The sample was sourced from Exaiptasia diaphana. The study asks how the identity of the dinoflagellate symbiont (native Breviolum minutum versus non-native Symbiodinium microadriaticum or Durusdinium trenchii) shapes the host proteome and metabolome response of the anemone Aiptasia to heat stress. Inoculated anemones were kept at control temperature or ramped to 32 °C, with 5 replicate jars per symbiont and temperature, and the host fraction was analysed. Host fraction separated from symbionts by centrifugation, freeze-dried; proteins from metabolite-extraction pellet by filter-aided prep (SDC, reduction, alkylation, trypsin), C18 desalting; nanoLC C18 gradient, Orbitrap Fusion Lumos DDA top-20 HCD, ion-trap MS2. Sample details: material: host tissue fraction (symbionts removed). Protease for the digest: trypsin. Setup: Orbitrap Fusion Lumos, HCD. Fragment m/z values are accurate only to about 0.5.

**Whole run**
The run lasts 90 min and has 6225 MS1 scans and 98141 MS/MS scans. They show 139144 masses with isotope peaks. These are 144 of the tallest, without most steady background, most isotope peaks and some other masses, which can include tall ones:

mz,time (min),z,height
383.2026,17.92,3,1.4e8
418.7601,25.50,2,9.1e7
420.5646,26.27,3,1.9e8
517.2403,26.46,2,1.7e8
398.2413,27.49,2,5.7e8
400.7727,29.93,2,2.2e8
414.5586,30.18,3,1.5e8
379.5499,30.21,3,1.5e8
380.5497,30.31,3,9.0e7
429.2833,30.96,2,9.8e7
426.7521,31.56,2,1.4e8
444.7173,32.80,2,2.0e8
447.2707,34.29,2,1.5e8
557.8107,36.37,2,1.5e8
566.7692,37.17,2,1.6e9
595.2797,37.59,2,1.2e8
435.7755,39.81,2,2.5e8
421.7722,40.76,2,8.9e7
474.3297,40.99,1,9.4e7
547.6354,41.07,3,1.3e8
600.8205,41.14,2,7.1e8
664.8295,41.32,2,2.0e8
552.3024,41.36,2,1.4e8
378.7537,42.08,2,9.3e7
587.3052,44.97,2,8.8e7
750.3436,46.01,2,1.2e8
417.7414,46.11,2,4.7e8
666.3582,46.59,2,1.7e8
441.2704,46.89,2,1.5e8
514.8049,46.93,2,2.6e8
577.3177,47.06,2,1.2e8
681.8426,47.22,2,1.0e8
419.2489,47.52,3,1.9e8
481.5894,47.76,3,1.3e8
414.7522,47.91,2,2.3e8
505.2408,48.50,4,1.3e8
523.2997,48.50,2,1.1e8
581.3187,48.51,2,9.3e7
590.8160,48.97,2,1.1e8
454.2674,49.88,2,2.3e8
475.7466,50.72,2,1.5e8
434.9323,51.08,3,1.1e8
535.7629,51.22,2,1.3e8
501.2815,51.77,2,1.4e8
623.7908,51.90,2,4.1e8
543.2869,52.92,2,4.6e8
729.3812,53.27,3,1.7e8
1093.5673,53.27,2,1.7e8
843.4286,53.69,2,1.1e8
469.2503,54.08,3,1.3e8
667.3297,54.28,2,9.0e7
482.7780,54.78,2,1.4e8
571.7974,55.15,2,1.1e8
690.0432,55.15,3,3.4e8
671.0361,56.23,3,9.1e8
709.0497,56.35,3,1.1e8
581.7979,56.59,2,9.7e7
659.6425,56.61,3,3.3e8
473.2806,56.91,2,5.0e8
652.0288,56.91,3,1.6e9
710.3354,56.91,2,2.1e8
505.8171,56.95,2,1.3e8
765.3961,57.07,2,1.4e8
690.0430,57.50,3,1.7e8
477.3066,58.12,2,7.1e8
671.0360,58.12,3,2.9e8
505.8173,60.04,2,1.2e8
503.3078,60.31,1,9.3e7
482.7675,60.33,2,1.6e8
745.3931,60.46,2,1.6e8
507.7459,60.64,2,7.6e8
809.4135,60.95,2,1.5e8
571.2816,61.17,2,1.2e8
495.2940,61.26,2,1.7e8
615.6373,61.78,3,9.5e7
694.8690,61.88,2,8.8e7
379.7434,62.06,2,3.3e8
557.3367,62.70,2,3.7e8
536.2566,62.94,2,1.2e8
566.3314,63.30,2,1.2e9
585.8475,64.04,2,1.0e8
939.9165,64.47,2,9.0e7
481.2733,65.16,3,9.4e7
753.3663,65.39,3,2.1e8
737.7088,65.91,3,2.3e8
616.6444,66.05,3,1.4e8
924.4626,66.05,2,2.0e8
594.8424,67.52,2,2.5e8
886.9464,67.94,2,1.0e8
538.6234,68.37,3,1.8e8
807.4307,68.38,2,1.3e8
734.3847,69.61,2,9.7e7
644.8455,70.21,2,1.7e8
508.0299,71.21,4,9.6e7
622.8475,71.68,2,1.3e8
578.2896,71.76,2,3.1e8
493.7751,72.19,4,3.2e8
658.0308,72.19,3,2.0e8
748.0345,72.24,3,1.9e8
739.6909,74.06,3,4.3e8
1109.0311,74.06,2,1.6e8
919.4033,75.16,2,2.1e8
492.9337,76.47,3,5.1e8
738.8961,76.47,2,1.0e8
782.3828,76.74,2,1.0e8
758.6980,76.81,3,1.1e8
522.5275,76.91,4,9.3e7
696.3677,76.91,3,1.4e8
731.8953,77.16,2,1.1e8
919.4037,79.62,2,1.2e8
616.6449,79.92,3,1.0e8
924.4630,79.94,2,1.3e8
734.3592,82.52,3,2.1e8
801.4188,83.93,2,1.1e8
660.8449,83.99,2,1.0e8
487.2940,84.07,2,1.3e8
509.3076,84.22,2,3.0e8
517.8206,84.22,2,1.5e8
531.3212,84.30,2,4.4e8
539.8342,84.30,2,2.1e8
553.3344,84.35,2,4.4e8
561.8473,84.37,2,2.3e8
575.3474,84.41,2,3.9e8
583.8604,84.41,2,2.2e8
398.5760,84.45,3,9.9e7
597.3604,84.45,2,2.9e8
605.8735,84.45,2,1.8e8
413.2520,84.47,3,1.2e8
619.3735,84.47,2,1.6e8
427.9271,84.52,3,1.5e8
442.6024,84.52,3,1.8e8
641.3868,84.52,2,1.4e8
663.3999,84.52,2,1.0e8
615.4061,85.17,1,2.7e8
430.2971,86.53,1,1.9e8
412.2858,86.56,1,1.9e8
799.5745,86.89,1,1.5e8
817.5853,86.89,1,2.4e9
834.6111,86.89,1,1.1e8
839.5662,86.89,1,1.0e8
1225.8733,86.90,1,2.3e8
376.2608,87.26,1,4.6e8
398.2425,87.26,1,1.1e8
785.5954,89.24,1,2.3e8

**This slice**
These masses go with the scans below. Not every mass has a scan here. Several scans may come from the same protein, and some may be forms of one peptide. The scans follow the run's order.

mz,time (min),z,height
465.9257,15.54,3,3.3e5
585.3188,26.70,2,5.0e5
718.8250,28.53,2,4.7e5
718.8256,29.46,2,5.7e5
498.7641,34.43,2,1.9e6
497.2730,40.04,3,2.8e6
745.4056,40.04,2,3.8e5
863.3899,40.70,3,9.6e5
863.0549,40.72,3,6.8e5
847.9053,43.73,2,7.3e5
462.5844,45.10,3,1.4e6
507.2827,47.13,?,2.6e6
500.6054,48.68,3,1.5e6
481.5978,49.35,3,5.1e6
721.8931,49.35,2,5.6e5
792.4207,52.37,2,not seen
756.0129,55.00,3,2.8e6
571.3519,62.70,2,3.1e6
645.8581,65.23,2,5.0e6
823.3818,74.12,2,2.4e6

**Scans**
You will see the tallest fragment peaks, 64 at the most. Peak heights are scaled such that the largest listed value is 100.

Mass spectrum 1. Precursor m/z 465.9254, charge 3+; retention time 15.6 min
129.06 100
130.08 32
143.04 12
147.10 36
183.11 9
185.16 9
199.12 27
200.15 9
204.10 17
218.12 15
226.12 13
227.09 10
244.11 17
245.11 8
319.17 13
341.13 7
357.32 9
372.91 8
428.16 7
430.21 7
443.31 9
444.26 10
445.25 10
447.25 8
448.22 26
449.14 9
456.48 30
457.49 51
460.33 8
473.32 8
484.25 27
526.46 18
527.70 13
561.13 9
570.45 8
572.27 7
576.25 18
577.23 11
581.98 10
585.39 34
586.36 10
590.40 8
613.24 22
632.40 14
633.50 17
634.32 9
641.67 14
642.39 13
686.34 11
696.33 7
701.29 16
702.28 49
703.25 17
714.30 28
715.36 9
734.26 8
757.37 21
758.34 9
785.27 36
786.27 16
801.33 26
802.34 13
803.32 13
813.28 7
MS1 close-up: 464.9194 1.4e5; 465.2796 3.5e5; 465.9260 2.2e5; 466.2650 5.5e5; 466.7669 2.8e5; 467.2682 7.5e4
Best match: LIDKIDHNKDGK
Reliability: near certain, 99%
Next best: none close
What each peak is:
- y1 +K, 147.10
- y2 +G, 204.10
- y3 +D, 319.17
- y4 +K, 447.25
- y5 +N, 561.13
- y7 +DH, 813.28
- y10++ +DKI, 585.39
- y1-H2O, 129.06
- y4-NH3, 430.21
- a2, 199.12

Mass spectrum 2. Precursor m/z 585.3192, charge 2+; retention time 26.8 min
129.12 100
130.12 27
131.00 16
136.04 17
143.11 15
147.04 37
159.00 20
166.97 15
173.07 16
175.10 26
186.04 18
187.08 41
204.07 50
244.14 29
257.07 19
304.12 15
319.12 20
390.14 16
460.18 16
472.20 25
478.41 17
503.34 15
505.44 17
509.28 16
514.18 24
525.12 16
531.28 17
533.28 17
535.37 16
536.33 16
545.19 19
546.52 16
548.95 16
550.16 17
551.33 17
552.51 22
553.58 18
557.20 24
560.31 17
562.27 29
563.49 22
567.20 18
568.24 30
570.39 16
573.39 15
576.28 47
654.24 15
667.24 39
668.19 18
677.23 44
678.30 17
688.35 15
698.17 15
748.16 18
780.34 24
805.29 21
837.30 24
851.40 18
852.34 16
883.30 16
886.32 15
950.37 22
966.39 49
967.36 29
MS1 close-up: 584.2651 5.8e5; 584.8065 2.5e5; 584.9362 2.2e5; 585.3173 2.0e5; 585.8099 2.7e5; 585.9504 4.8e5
Best match: [Carbamidomethyl]-RPLQDIADGK
Reliability: toss-up, 60%
Next best: RPLQD[Carbamidomethyl]IADGK - long shot, 15%
What each peak is for the first candidate:
- y1 +K, 147.04
- y2 +G, 204.07
- y3 +D, 319.12
- y4 +A, 390.14
- b5, 667.24
- b6 +I, 780.34
- b7 +A, 851.40
- b8 +D, 966.39
- y1-H2O, 129.12
- y2-NH3, 187.08
- a1 or y2-H2O, 186.04
- p-H2O++, 576.28
- b5 iso1, 668.19
- b8 iso1, 967.36

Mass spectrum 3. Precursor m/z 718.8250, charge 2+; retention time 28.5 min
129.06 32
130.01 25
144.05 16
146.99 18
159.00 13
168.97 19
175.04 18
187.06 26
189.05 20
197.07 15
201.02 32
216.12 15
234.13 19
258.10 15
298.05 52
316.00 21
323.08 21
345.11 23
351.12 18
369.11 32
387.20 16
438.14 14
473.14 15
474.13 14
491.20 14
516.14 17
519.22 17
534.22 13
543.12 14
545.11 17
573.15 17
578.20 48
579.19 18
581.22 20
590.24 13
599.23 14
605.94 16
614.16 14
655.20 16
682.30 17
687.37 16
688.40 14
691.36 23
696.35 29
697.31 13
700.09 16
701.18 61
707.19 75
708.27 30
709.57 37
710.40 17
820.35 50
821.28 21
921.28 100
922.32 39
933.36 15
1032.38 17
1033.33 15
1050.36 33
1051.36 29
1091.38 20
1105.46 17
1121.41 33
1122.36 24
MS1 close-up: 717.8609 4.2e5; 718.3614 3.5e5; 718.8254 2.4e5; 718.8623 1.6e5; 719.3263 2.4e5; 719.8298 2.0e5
Best match: EGEAETIESQESK
Reliability: near certain, 99%
Next best: none close
What each peak is:
- y1 +K, 146.99
- y2 +S, 234.13
- y4 +QE, 491.20
- y5 +S, 578.20
- y6 +E, 707.19
- y7 +I, 820.35
- y8 +T, 921.28
- y9 +E, 1050.36
- y10 +A, 1121.41
- b2 +EG, 187.06
- b3 +E, 316.00
- b5 +AE, 516.14
- y1-H2O, 129.06
- y4-H2O, 473.14
- y9-H2O, 1032.38
- b2-H2O, 168.97
- b3-H2O, 298.05
- b4-H2O, 369.11
- a2, 159.00
- y3-H2O or y6-H2O++, 345.11
- p-H2O++, 709.57
- y5 iso1, 579.19
- y6 iso1, 708.27
- y7 iso1, 821.28
- y8 iso1, 922.32
- y10 iso1, 1122.36

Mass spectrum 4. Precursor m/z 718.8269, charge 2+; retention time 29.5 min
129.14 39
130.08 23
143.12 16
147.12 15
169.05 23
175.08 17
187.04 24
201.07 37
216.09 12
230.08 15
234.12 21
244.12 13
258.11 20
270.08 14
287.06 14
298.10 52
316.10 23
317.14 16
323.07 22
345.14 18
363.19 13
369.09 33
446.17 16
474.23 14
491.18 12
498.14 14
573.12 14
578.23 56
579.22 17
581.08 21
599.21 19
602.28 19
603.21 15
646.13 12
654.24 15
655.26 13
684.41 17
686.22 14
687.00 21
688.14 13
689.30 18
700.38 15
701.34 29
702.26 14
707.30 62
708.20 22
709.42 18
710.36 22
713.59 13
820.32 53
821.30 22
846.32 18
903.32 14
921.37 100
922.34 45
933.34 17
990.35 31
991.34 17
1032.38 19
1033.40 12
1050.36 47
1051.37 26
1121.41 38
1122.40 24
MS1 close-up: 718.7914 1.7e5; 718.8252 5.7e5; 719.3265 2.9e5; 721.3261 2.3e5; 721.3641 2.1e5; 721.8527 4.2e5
Same precursor as scan 3. Recurring here: scan 3's y2, y4, y5, y6, y7, y8, y9 and y10.
Best match: EGEAETIESQESK
Reliability: near certain, 99%
Next best: none close
What each peak is:
- y1 +K, 147.12
- y2 +S, 234.12
- y3 +E, 363.19
- y4 +Q, 491.18
- y5 +S, 578.23
- y6 +E, 707.30
- y7 +I, 820.32
- y8 +T, 921.37
- y9 +E, 1050.36
- y10 +A, 1121.41
- y12++ +GE, 654.24
- b2 +EG, 187.04
- b3 +E, 316.10
- y1-H2O, 129.14
- y2-H2O, 216.09
- y6-H2O, 689.30
- b2-H2O, 169.05
- b3-H2O, 298.10
- b4-H2O, 369.09
- b5-H2O, 498.14
- b6-H2O, 599.21
- y3-H2O or y6-H2O++, 345.14
- y5 iso1, 579.22
- y6 iso1, 708.20
- y7 iso1, 821.30
- y8 iso1, 922.34
- y9 iso1, 1051.37
- y10 iso1, 1122.40

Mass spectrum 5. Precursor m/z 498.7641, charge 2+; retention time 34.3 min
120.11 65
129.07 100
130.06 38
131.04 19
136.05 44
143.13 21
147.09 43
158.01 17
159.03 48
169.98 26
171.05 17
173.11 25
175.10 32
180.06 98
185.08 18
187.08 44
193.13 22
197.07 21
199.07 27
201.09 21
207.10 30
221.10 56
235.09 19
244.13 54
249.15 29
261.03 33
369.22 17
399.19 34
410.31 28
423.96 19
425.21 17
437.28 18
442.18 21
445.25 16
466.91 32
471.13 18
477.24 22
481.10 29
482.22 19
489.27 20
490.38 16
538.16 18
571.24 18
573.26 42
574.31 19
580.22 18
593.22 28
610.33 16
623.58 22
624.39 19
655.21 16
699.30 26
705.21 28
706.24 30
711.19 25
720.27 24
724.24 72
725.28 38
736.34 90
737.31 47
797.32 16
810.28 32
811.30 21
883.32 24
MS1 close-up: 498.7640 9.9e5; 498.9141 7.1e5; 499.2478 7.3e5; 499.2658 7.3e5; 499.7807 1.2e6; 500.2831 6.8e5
Best match: LM[Oxidation]YGAGQLK
Reliability: near certain, 99%
Next best: none close
What each peak is:
- y1 +K, 147.09
- y4 +GQL, 445.25
- y6 +GA, 573.26
- y7 +Y, 736.34
- y8 +M[Oxidation], 883.32
- y8++, 442.18
- b2 +LM[Oxidation], 261.03
- b4 +YG, 481.10
- y1-H2O, 129.07
- b7-NH3, 720.27
- imm(Y), 136.05
- y6 iso1, 574.31

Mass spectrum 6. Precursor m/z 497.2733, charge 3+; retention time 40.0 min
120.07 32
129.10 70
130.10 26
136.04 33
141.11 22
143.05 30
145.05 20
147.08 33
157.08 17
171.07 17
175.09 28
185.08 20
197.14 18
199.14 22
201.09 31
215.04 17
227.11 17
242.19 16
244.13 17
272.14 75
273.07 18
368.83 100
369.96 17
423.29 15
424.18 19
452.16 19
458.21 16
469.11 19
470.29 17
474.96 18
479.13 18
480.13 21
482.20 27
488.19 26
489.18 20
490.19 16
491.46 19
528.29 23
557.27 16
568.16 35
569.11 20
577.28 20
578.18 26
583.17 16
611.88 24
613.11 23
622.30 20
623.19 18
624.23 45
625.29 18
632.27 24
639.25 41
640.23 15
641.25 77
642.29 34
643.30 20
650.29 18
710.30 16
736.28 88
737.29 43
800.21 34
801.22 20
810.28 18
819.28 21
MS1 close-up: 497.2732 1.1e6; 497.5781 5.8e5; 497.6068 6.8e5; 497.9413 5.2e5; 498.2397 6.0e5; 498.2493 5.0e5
Best match: KNDVALIPAGSNYK
Reliability: near certain, 99%
Next best: none close
What each peak is:
- y1 +K, 147.08
- y3 +NY, 424.18
- y5 +GS, 568.16
- y6 +A, 639.25
- y7 +P, 736.28
- y7++, 368.83
- y12++, 624.23
- b5, 528.29
- b6 +L, 641.25
- y1-H2O, 129.10
- a2, 215.04
- p-H2O+++, 491.46
- imm(Y), 136.04
- y6 iso1, 640.23
- b6 iso1, 642.29
- y7 iso1, 737.29

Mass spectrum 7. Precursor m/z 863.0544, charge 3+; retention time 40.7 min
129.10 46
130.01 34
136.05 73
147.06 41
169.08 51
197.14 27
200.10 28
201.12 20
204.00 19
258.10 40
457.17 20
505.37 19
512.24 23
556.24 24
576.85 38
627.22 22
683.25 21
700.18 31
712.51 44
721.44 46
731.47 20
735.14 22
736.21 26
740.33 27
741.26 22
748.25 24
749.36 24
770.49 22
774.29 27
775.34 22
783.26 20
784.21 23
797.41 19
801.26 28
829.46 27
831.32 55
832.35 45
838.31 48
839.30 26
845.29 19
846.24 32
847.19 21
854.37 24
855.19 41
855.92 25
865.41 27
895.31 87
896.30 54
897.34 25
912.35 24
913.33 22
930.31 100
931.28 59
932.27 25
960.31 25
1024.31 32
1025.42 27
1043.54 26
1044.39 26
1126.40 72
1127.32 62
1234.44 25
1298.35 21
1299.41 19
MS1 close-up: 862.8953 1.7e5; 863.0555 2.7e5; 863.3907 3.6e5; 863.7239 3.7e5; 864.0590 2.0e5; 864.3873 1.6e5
Best match: KQEEGQTEPVYGGC[Carbamidomethyl]EGPNAM[Oxidation]YVK
Reliability: near certain, 99%
Next best: none close
What each peak is:
- y1 +K, 147.06
- y4 +M[Oxidation]YV, 556.24
- y5 +A, 627.22
- y6 +N, 741.26
- y7 +P, 838.31
- y8 +G, 895.31
- y9 +E, 1024.31
- y12 +GGC[Carbamidomethyl], 1298.35
- y13++ +Y, 731.47
- y15++ +PV, 829.46
- b4++, 258.10
- b6 +GQ, 700.18
- b7 +T, 801.26
- b8 +E, 930.31
- b10 +PV, 1126.40
- b6-NH3, 683.25
- b7-H2O, 783.26
- b7-NH3, 784.21
- b8-H2O, 912.35
- b2++ or y1-H2O, 129.10
- imm(Y), 136.05
- y7 iso1, 839.30
- y8 iso1, 896.30
- b8 iso1, 931.28
- y9 iso1, 1025.42
- b10 iso1, 1127.32
- y12 iso1, 1299.41

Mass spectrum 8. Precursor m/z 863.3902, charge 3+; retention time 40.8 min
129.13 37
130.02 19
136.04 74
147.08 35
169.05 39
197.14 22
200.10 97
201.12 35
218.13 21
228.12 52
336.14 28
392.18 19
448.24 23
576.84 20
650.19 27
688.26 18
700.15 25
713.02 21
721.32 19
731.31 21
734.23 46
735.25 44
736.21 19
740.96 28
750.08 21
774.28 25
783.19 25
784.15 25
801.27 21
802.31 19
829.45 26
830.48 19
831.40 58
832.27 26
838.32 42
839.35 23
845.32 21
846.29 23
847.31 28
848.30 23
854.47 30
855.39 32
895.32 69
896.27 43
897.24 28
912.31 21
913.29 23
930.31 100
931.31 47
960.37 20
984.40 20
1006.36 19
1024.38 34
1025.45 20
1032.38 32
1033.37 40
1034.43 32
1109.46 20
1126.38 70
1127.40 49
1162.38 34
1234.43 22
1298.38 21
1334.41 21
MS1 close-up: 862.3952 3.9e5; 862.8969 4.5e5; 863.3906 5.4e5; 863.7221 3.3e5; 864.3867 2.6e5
Best match: KQEEGQTEPVYGGC[Carbamidomethyl]EGPNAM[Oxidation]YVK picked at isotope +1
Reliability: near certain, 99%
Next best: none close
What each peak is:
- y1 +K, 147.08
- y7, 838.32
- y8 +G, 895.32
- y8++, 448.24
- y9 +E, 1024.38
- y12 +GGC[Carbamidomethyl], 1298.38
- y12++, 650.19
- y13++ +Y, 731.31
- y15++ +PV, 829.45
- b2++ +KQ, 129.13
- b6, 700.15
- b7 +T, 801.27
- b8 +E, 930.31
- b10 +PV, 1126.38
- b15++, 847.31
- y2-H2O, 228.12
- y3-NH3, 392.18
- y9-H2O, 1006.36
- b7-H2O, 783.19
- b8-H2O, 912.31
- b8-NH3, 913.29
- b10-NH3, 1109.46
- b21-H2O++, 1162.38
- imm(Y), 136.04
- y7 iso1, 839.35
- y8 iso1, 896.27
- b8 iso1, 931.31
- y9 iso1, 1025.45
- b10 iso1, 1127.40

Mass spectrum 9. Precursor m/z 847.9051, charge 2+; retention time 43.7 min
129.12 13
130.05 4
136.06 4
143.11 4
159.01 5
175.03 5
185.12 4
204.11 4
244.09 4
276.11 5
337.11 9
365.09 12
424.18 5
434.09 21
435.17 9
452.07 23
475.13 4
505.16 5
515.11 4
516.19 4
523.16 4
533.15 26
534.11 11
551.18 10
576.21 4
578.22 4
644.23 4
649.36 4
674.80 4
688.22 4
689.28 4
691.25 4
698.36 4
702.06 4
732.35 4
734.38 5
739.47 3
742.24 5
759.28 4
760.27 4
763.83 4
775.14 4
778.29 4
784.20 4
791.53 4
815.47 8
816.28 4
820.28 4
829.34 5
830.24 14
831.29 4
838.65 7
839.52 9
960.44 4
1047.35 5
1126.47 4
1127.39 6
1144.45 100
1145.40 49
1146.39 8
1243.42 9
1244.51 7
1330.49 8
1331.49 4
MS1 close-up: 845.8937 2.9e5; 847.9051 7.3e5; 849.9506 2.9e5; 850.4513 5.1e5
Best match: [Acetyl]-ANHSVPSSNAGGVWNR
Reliability: near certain, 99%
Next best: none close
What each peak is:
- y1 +R, 175.03
- y3 +WN, 475.13
- y6 +GGV, 688.22
- y7 +A, 759.28
- y9 +SN, 960.44
- y11 +PS, 1144.45
- y12 +V, 1243.42
- y13 +S, 1330.49
- y14++ +H, 734.38
- b3 +[Acetyl]-ANH, 365.09
- b4 +S, 452.07
- b5 +V, 551.18
- y7-NH3, 742.24
- y11-H2O, 1126.47
- y11-NH3, 1127.39
- b4-H2O, 434.09
- b5-H2O, 533.15
- a3, 337.11
- a4, 424.18
- a5, 523.16
- p-NH3++, 839.52
- imm(W), 159.01
- y11 iso1, 1145.40
- y12 iso1, 1244.51
- y13 iso1, 1331.49

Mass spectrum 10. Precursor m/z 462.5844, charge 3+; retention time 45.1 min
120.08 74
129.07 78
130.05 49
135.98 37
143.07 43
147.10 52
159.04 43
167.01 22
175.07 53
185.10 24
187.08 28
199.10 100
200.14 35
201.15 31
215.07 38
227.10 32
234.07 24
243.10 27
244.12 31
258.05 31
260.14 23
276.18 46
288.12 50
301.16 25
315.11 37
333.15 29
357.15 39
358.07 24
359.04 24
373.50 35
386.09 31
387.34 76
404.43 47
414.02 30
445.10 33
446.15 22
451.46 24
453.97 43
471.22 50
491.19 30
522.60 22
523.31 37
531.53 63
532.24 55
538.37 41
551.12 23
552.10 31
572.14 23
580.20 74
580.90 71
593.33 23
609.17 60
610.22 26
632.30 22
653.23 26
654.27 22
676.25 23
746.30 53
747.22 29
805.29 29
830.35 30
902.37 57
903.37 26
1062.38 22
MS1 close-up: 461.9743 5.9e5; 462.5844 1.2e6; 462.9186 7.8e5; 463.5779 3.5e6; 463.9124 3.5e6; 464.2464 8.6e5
Best match: LLPC[Carbamidomethyl]GVHASYIR
Reliability: near certain, 99%
Next best: none close
What each peak is:
- y1 +R, 175.07
- y2 +I, 288.12
- y4 +SY, 538.37
- y5 +A, 609.17
- y6 +H, 746.30
- y6++, 373.50
- y8 +GV, 902.37
- y9 +C[Carbamidomethyl], 1062.38
- y9++, 531.53
- y10++ +P, 580.20
- y10+++, 387.34
- b2 +LL, 227.10
- b8-H2O, 830.35
- a2, 199.10
- imm(Y), 135.98
- y5 iso1, 610.22
- y6 iso1, 747.22
- y8 iso1, 903.37

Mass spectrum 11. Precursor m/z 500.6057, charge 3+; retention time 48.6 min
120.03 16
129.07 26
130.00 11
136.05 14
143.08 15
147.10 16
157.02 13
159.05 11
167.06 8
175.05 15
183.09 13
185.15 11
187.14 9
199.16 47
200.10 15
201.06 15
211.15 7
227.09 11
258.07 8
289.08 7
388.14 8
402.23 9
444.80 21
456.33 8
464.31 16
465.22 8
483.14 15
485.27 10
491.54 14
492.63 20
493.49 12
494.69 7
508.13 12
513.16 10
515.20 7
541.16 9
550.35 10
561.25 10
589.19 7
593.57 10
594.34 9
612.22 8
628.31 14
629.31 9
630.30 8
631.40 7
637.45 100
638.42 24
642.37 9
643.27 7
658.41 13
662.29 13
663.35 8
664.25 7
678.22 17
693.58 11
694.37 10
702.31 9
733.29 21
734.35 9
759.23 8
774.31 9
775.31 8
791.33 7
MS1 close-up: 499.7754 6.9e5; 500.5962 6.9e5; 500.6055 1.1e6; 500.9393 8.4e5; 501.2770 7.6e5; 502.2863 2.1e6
Best match: LISSDGH[Carbamidomethyl]AFIINR
Reliability: toss-up, 60%
Next best: LISSD[Carbamidomethyl]GHAFIINR - long shot, 15%
What each peak is for the first candidate:
- y1 +R, 175.05
- y2 +N, 289.08
- y3 +I, 402.23
- y4 +I, 515.20
- y5 +F, 662.29
- y6 +A, 733.29
- y7++ +H[Carbamidomethyl], 464.31
- y8++ +G, 492.63
- y11++ +SSD, 637.45
- b2 +LI, 227.09
- y1-H2O, 157.02
- a2, 199.16
- imm(F), 120.03
- y6 iso1, 734.35

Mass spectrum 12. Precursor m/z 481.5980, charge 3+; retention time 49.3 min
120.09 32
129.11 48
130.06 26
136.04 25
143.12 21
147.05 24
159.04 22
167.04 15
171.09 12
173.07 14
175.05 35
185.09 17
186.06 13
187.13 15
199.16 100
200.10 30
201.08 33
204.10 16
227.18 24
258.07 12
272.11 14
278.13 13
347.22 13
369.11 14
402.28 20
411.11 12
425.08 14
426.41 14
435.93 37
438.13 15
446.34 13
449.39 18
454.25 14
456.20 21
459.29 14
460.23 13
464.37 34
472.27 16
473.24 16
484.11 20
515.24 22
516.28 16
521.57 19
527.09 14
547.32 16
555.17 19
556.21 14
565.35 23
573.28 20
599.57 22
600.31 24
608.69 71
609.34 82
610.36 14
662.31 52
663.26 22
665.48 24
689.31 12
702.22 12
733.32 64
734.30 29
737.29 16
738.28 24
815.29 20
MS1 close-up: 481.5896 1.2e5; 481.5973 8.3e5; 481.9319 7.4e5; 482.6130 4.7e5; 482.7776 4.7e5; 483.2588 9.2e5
Best match: LISSDGHAFIINR
Reliability: near certain, 99%
Next best: none close
What each peak is:
- y1 +R, 175.05
- y3 +IN, 402.28
- y4 +I, 515.24
- y5 +F, 662.31
- y6 +A, 733.32
- y7++ +H, 435.93
- y8++ +G, 464.37
- y10++ +SD, 565.35
- y11++ +S, 608.69
- y12++ +I, 665.48
- b2 +LI, 227.18
- b6, 573.28
- b6-H2O, 555.17
- a2, 199.16
- imm(F), 120.09
- y5 iso1, 663.26
- y6 iso1, 734.30

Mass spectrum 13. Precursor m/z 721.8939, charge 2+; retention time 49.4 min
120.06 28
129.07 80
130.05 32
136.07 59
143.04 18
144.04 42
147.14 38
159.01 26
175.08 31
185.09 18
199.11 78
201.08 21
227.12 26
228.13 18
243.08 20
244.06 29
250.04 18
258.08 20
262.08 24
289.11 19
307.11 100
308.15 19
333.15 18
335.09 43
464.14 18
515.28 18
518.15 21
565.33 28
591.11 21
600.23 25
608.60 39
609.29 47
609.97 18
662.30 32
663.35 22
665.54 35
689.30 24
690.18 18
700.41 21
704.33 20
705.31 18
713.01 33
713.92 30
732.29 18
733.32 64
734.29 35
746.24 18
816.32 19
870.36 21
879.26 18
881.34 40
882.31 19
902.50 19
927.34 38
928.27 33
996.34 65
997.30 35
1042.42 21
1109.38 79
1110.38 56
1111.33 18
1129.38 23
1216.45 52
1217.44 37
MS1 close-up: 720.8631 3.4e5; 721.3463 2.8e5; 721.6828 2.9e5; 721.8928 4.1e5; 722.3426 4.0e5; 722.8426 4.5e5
Same neutral mass as scan 12, in a different charge state and at about the same time. Shared peaks include that scan's y1, y4, y5, y6, y8++, y10++, y11++ and y12++.
Best match: LISSDGHAFIINR
Reliability: near certain, 99%
Next best: none close
What each peak is:
- y1 +R, 175.08
- y2 +N, 289.11
- y4 +II, 515.28
- y5 +F, 662.30
- y6 +A, 733.32
- y7 +H, 870.36
- y8 +G, 927.34
- y8++, 464.14
- y9 +D, 1042.42
- y10 +S, 1129.38
- y10++, 565.33
- y11 +S, 1216.45
- y11++, 608.60
- y12++ +I, 665.54
- b2 +LI, 227.12
- a2, 199.11
- p-H2O++, 713.01
- imm(F), 120.06
- y6 iso1, 734.29
- y11 iso1, 1217.44

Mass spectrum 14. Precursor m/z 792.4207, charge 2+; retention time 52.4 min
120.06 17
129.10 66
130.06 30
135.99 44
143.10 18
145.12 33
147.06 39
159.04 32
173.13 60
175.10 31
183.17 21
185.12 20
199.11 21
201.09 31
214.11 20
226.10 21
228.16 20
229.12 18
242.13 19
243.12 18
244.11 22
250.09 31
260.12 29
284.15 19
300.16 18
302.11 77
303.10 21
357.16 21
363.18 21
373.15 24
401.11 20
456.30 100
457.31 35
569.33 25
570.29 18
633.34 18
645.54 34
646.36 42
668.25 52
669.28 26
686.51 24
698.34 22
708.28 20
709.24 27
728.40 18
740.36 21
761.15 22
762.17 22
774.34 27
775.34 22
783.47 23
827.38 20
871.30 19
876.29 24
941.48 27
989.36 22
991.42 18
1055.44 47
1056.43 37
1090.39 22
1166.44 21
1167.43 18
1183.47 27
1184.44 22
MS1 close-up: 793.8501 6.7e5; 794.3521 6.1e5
Best match: TAEVQNNEELPVLK
Reliability: near certain, 99%
Next best: none close
What each peak is:
- y1 +K, 147.06
- y2 +L, 260.12
- y4 +PV, 456.30
- y5 +L, 569.33
- y6 +E, 698.34
- y7 +E, 827.38
- y8 +N, 941.48
- y9 +N, 1055.44
- y10 +Q, 1183.47
- b2 +TA, 173.13
- b3 +E, 302.11
- b4 +V, 401.11
- y1-H2O, 129.10
- y2-H2O, 242.13
- b3-H2O, 284.15
- b7-NH3, 740.36
- a2, 145.12
- a4, 373.15
- p-H2O++, 783.47
- y4 iso1, 457.31
- y9 iso1, 1056.43
- y10 iso1, 1184.44

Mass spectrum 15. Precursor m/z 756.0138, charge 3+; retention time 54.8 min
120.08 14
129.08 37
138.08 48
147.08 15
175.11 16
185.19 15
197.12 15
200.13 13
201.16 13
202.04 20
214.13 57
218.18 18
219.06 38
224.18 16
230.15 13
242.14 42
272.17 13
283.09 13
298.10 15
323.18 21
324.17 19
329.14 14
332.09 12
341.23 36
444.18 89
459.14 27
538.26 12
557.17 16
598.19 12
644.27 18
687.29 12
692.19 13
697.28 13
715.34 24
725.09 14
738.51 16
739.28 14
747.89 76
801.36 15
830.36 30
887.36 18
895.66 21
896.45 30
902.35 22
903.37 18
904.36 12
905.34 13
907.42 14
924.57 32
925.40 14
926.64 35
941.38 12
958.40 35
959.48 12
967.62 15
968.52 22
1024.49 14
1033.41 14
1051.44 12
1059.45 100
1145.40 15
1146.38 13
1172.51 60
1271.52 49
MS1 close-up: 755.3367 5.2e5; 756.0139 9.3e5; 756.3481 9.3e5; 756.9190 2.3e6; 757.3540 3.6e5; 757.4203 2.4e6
Best match: AM[Oxidation]LSGPGQFSENETNEVHFR
Reliability: near certain, 99%
Next best: none close
What each peak is:
- y1 +R, 175.11
- y3 +HF, 459.14
- y3++, 230.15
- y5 +EV, 687.29
- y6 +N, 801.36
- y7 +T, 902.35
- y9 +NE, 1145.40
- y16++, 924.57
- y18++ +LS, 1024.49
- b2 +AM[Oxidation], 219.06
- b3 +L, 332.09
- b9, 905.34
- imm(F), 120.08
- y9 iso1, 1146.38

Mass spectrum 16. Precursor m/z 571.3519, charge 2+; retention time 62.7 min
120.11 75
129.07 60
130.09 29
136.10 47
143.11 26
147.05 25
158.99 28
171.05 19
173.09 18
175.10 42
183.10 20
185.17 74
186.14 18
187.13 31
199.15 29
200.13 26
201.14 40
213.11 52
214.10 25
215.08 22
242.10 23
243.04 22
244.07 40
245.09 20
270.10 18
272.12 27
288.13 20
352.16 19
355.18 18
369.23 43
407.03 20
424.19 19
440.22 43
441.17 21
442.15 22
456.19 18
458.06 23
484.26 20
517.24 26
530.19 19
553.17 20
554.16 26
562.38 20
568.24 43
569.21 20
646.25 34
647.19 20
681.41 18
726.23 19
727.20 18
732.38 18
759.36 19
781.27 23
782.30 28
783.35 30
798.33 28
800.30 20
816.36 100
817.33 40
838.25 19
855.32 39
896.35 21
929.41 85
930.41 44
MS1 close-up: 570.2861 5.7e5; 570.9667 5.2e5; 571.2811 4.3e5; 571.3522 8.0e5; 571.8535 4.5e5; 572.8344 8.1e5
Best match: VLLGLETQIR
Reliability: near certain, 99%
Next best: none close
What each peak is:
- y1 +R, 175.10
- y2 +I, 288.13
- y4 +TQ, 517.24
- y5 +E, 646.25
- y6 +L, 759.36
- y7 +G, 816.36
- y8 +L, 929.41
- b2 +VL, 213.11
- y2-H2O, 270.10
- y7-H2O, 798.33
- a2, 185.17
- a4, 355.18
- p-H2O++, 562.38
- y7 iso1, 817.33
- y8 iso1, 930.41

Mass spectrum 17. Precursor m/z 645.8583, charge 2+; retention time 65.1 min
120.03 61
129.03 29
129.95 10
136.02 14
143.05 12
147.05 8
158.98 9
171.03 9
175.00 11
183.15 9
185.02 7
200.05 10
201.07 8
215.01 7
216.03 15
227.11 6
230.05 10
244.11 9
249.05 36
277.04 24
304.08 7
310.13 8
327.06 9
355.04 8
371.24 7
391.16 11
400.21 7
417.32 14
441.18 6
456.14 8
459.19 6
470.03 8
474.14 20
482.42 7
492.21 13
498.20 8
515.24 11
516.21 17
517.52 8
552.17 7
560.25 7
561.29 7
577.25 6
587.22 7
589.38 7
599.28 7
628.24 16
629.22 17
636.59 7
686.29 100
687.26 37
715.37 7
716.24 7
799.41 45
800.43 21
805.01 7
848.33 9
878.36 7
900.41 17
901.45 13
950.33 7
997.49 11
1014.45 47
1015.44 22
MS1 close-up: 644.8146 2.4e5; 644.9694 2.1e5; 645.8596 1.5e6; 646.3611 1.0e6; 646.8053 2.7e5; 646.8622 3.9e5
Best match: FENTIGLVIER
Reliability: near certain, 99%
Next best: none close
What each peak is:
- y1 +R, 175.00
- y2 +E, 304.08
- y4 +VI, 516.21
- y5 +L, 629.22
- y6 +G, 686.29
- y7 +I, 799.41
- y8 +T, 900.41
- y9 +N, 1014.45
- b2 +FE, 277.04
- b4 +NT, 492.21
- y4-H2O, 498.20
- y9-NH3, 997.49
- b4-H2O, 474.14
- b5-H2O, 587.22
- a2, 249.05
- a5, 577.25
- b3 or y7-H2O++, 391.16
- y6 iso1, 687.26
- y7 iso1, 800.43
- y8 iso1, 901.45
- y9 iso1, 1015.44

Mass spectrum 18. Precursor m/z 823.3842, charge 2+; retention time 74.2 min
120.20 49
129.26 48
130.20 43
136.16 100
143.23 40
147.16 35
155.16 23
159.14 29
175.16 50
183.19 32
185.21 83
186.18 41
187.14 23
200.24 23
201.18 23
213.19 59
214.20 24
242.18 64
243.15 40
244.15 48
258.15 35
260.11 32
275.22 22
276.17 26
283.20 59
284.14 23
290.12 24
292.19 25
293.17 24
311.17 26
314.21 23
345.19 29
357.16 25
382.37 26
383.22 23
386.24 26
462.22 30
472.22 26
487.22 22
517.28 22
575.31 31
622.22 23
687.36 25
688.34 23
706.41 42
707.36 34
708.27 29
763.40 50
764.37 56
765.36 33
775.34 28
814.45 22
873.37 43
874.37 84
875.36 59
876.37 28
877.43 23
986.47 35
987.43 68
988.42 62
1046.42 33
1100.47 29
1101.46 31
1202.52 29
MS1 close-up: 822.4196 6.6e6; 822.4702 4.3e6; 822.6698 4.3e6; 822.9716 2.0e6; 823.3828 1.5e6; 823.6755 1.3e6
Best match: YFC[Carbamidomethyl]EDGVTVLWEK
Reliability: near certain, 99%
Next best: none close
What each peak is:
- y1 +K, 147.16
- y2 +E, 276.17
- y3 +W, 462.22
- y4 +L, 575.31
- y6 +TV, 775.34
- y7 +V, 874.37
- y9 +DG, 1046.42
- b2 +YF, 311.17
- a2, 283.20
- a5, 687.36
- p-H2O++, 814.45
- imm(F), 120.20
- imm(W), 159.14
- y7 iso1, 875.36

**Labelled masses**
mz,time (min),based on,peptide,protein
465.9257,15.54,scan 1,LIDKIDHNKDGK,Reticulocalbin-3 (A0A913X645)
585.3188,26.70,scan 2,[Carbamidomethyl]-RPLQDIADGK (uncertain),"Reticulocalbin-3 (A0A913X645), if the peptide is right"
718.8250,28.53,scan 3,EGEAETIESQESK,"3-hydroxyanthranilate 3,4-dioxygenase (A0A913WP72)"
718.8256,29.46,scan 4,EGEAETIESQESK,"3-hydroxyanthranilate 3,4-dioxygenase (A0A913WP72)"
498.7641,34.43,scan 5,LM[Oxidation]YGAGQLK,"3-hydroxyanthranilate 3,4-dioxygenase (A0A913WP72)"
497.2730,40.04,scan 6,KNDVALIPAGSNYK,"3-hydroxyanthranilate 3,4-dioxygenase (A0A913WP72)"
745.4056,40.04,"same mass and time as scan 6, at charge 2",KNDVALIPAGSNYK,"3-hydroxyanthranilate 3,4-dioxygenase (A0A913WP72)"
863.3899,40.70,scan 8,KQEEGQTEPVYGGC[Carbamidomethyl]EGPNAM[Oxidation]YVK picked at isotope +1,Elongin-C (A0A913XKJ3)
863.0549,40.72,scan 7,KQEEGQTEPVYGGC[Carbamidomethyl]EGPNAM[Oxidation]YVK,Elongin-C (A0A913XKJ3)
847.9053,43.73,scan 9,[Acetyl]-ANHSVPSSNAGGVWNR,Diacylglycerol kinase (A0A913XD57)
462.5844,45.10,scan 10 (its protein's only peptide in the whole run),LLPC[Carbamidomethyl]GVHASYIR,60S ribosomal protein L10 (A0A913XA88) (rests on one peptide)
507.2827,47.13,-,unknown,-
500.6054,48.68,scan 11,LISSDGH[Carbamidomethyl]AFIINR (uncertain),"Elongin-C (A0A913XKJ3), if the peptide is right"
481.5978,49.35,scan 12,LISSDGHAFIINR,Elongin-C (A0A913XKJ3)
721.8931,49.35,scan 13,LISSDGHAFIINR,Elongin-C (A0A913XKJ3)
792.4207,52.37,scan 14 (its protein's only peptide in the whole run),TAEVQNNEELPVLK,Uncharacterized protein (A0A913XX38) (rests on one peptide)
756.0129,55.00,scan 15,AM[Oxidation]LSGPGQFSENETNEVHFR,Elongin-C (A0A913XKJ3)
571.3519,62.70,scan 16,VLLGLETQIR,Diacylglycerol kinase (A0A913XD57)
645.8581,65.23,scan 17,FENTIGLVIER,"3-hydroxyanthranilate 3,4-dioxygenase (A0A913WP72)"
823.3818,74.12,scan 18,YFC[Carbamidomethyl]EDGVTVLWEK,"3-hydroxyanthranilate 3,4-dioxygenase (A0A913WP72)"

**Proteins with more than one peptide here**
- Scans 3, 4, 5, 6, 17 and 18: 5 peptides of 3-hydroxyanthranilate 3,4-dioxygenase (A0A913WP72). These scans cover residues 5-17, 48-56, 119-129, 141-153 and 269-282 of its 303 residues.
- Scans 7, 8, 12, 13 and 15: 3 peptides of Elongin-C (A0A913XKJ3). These scans cover residues 8-43 and 54-73 of its 122 residues. Scan 11 may belong here too.
- Scans 9 and 16: 2 peptides of Diacylglycerol kinase (A0A913XD57). These scans cover residues 2-17 and 379-388 of its 943 residues.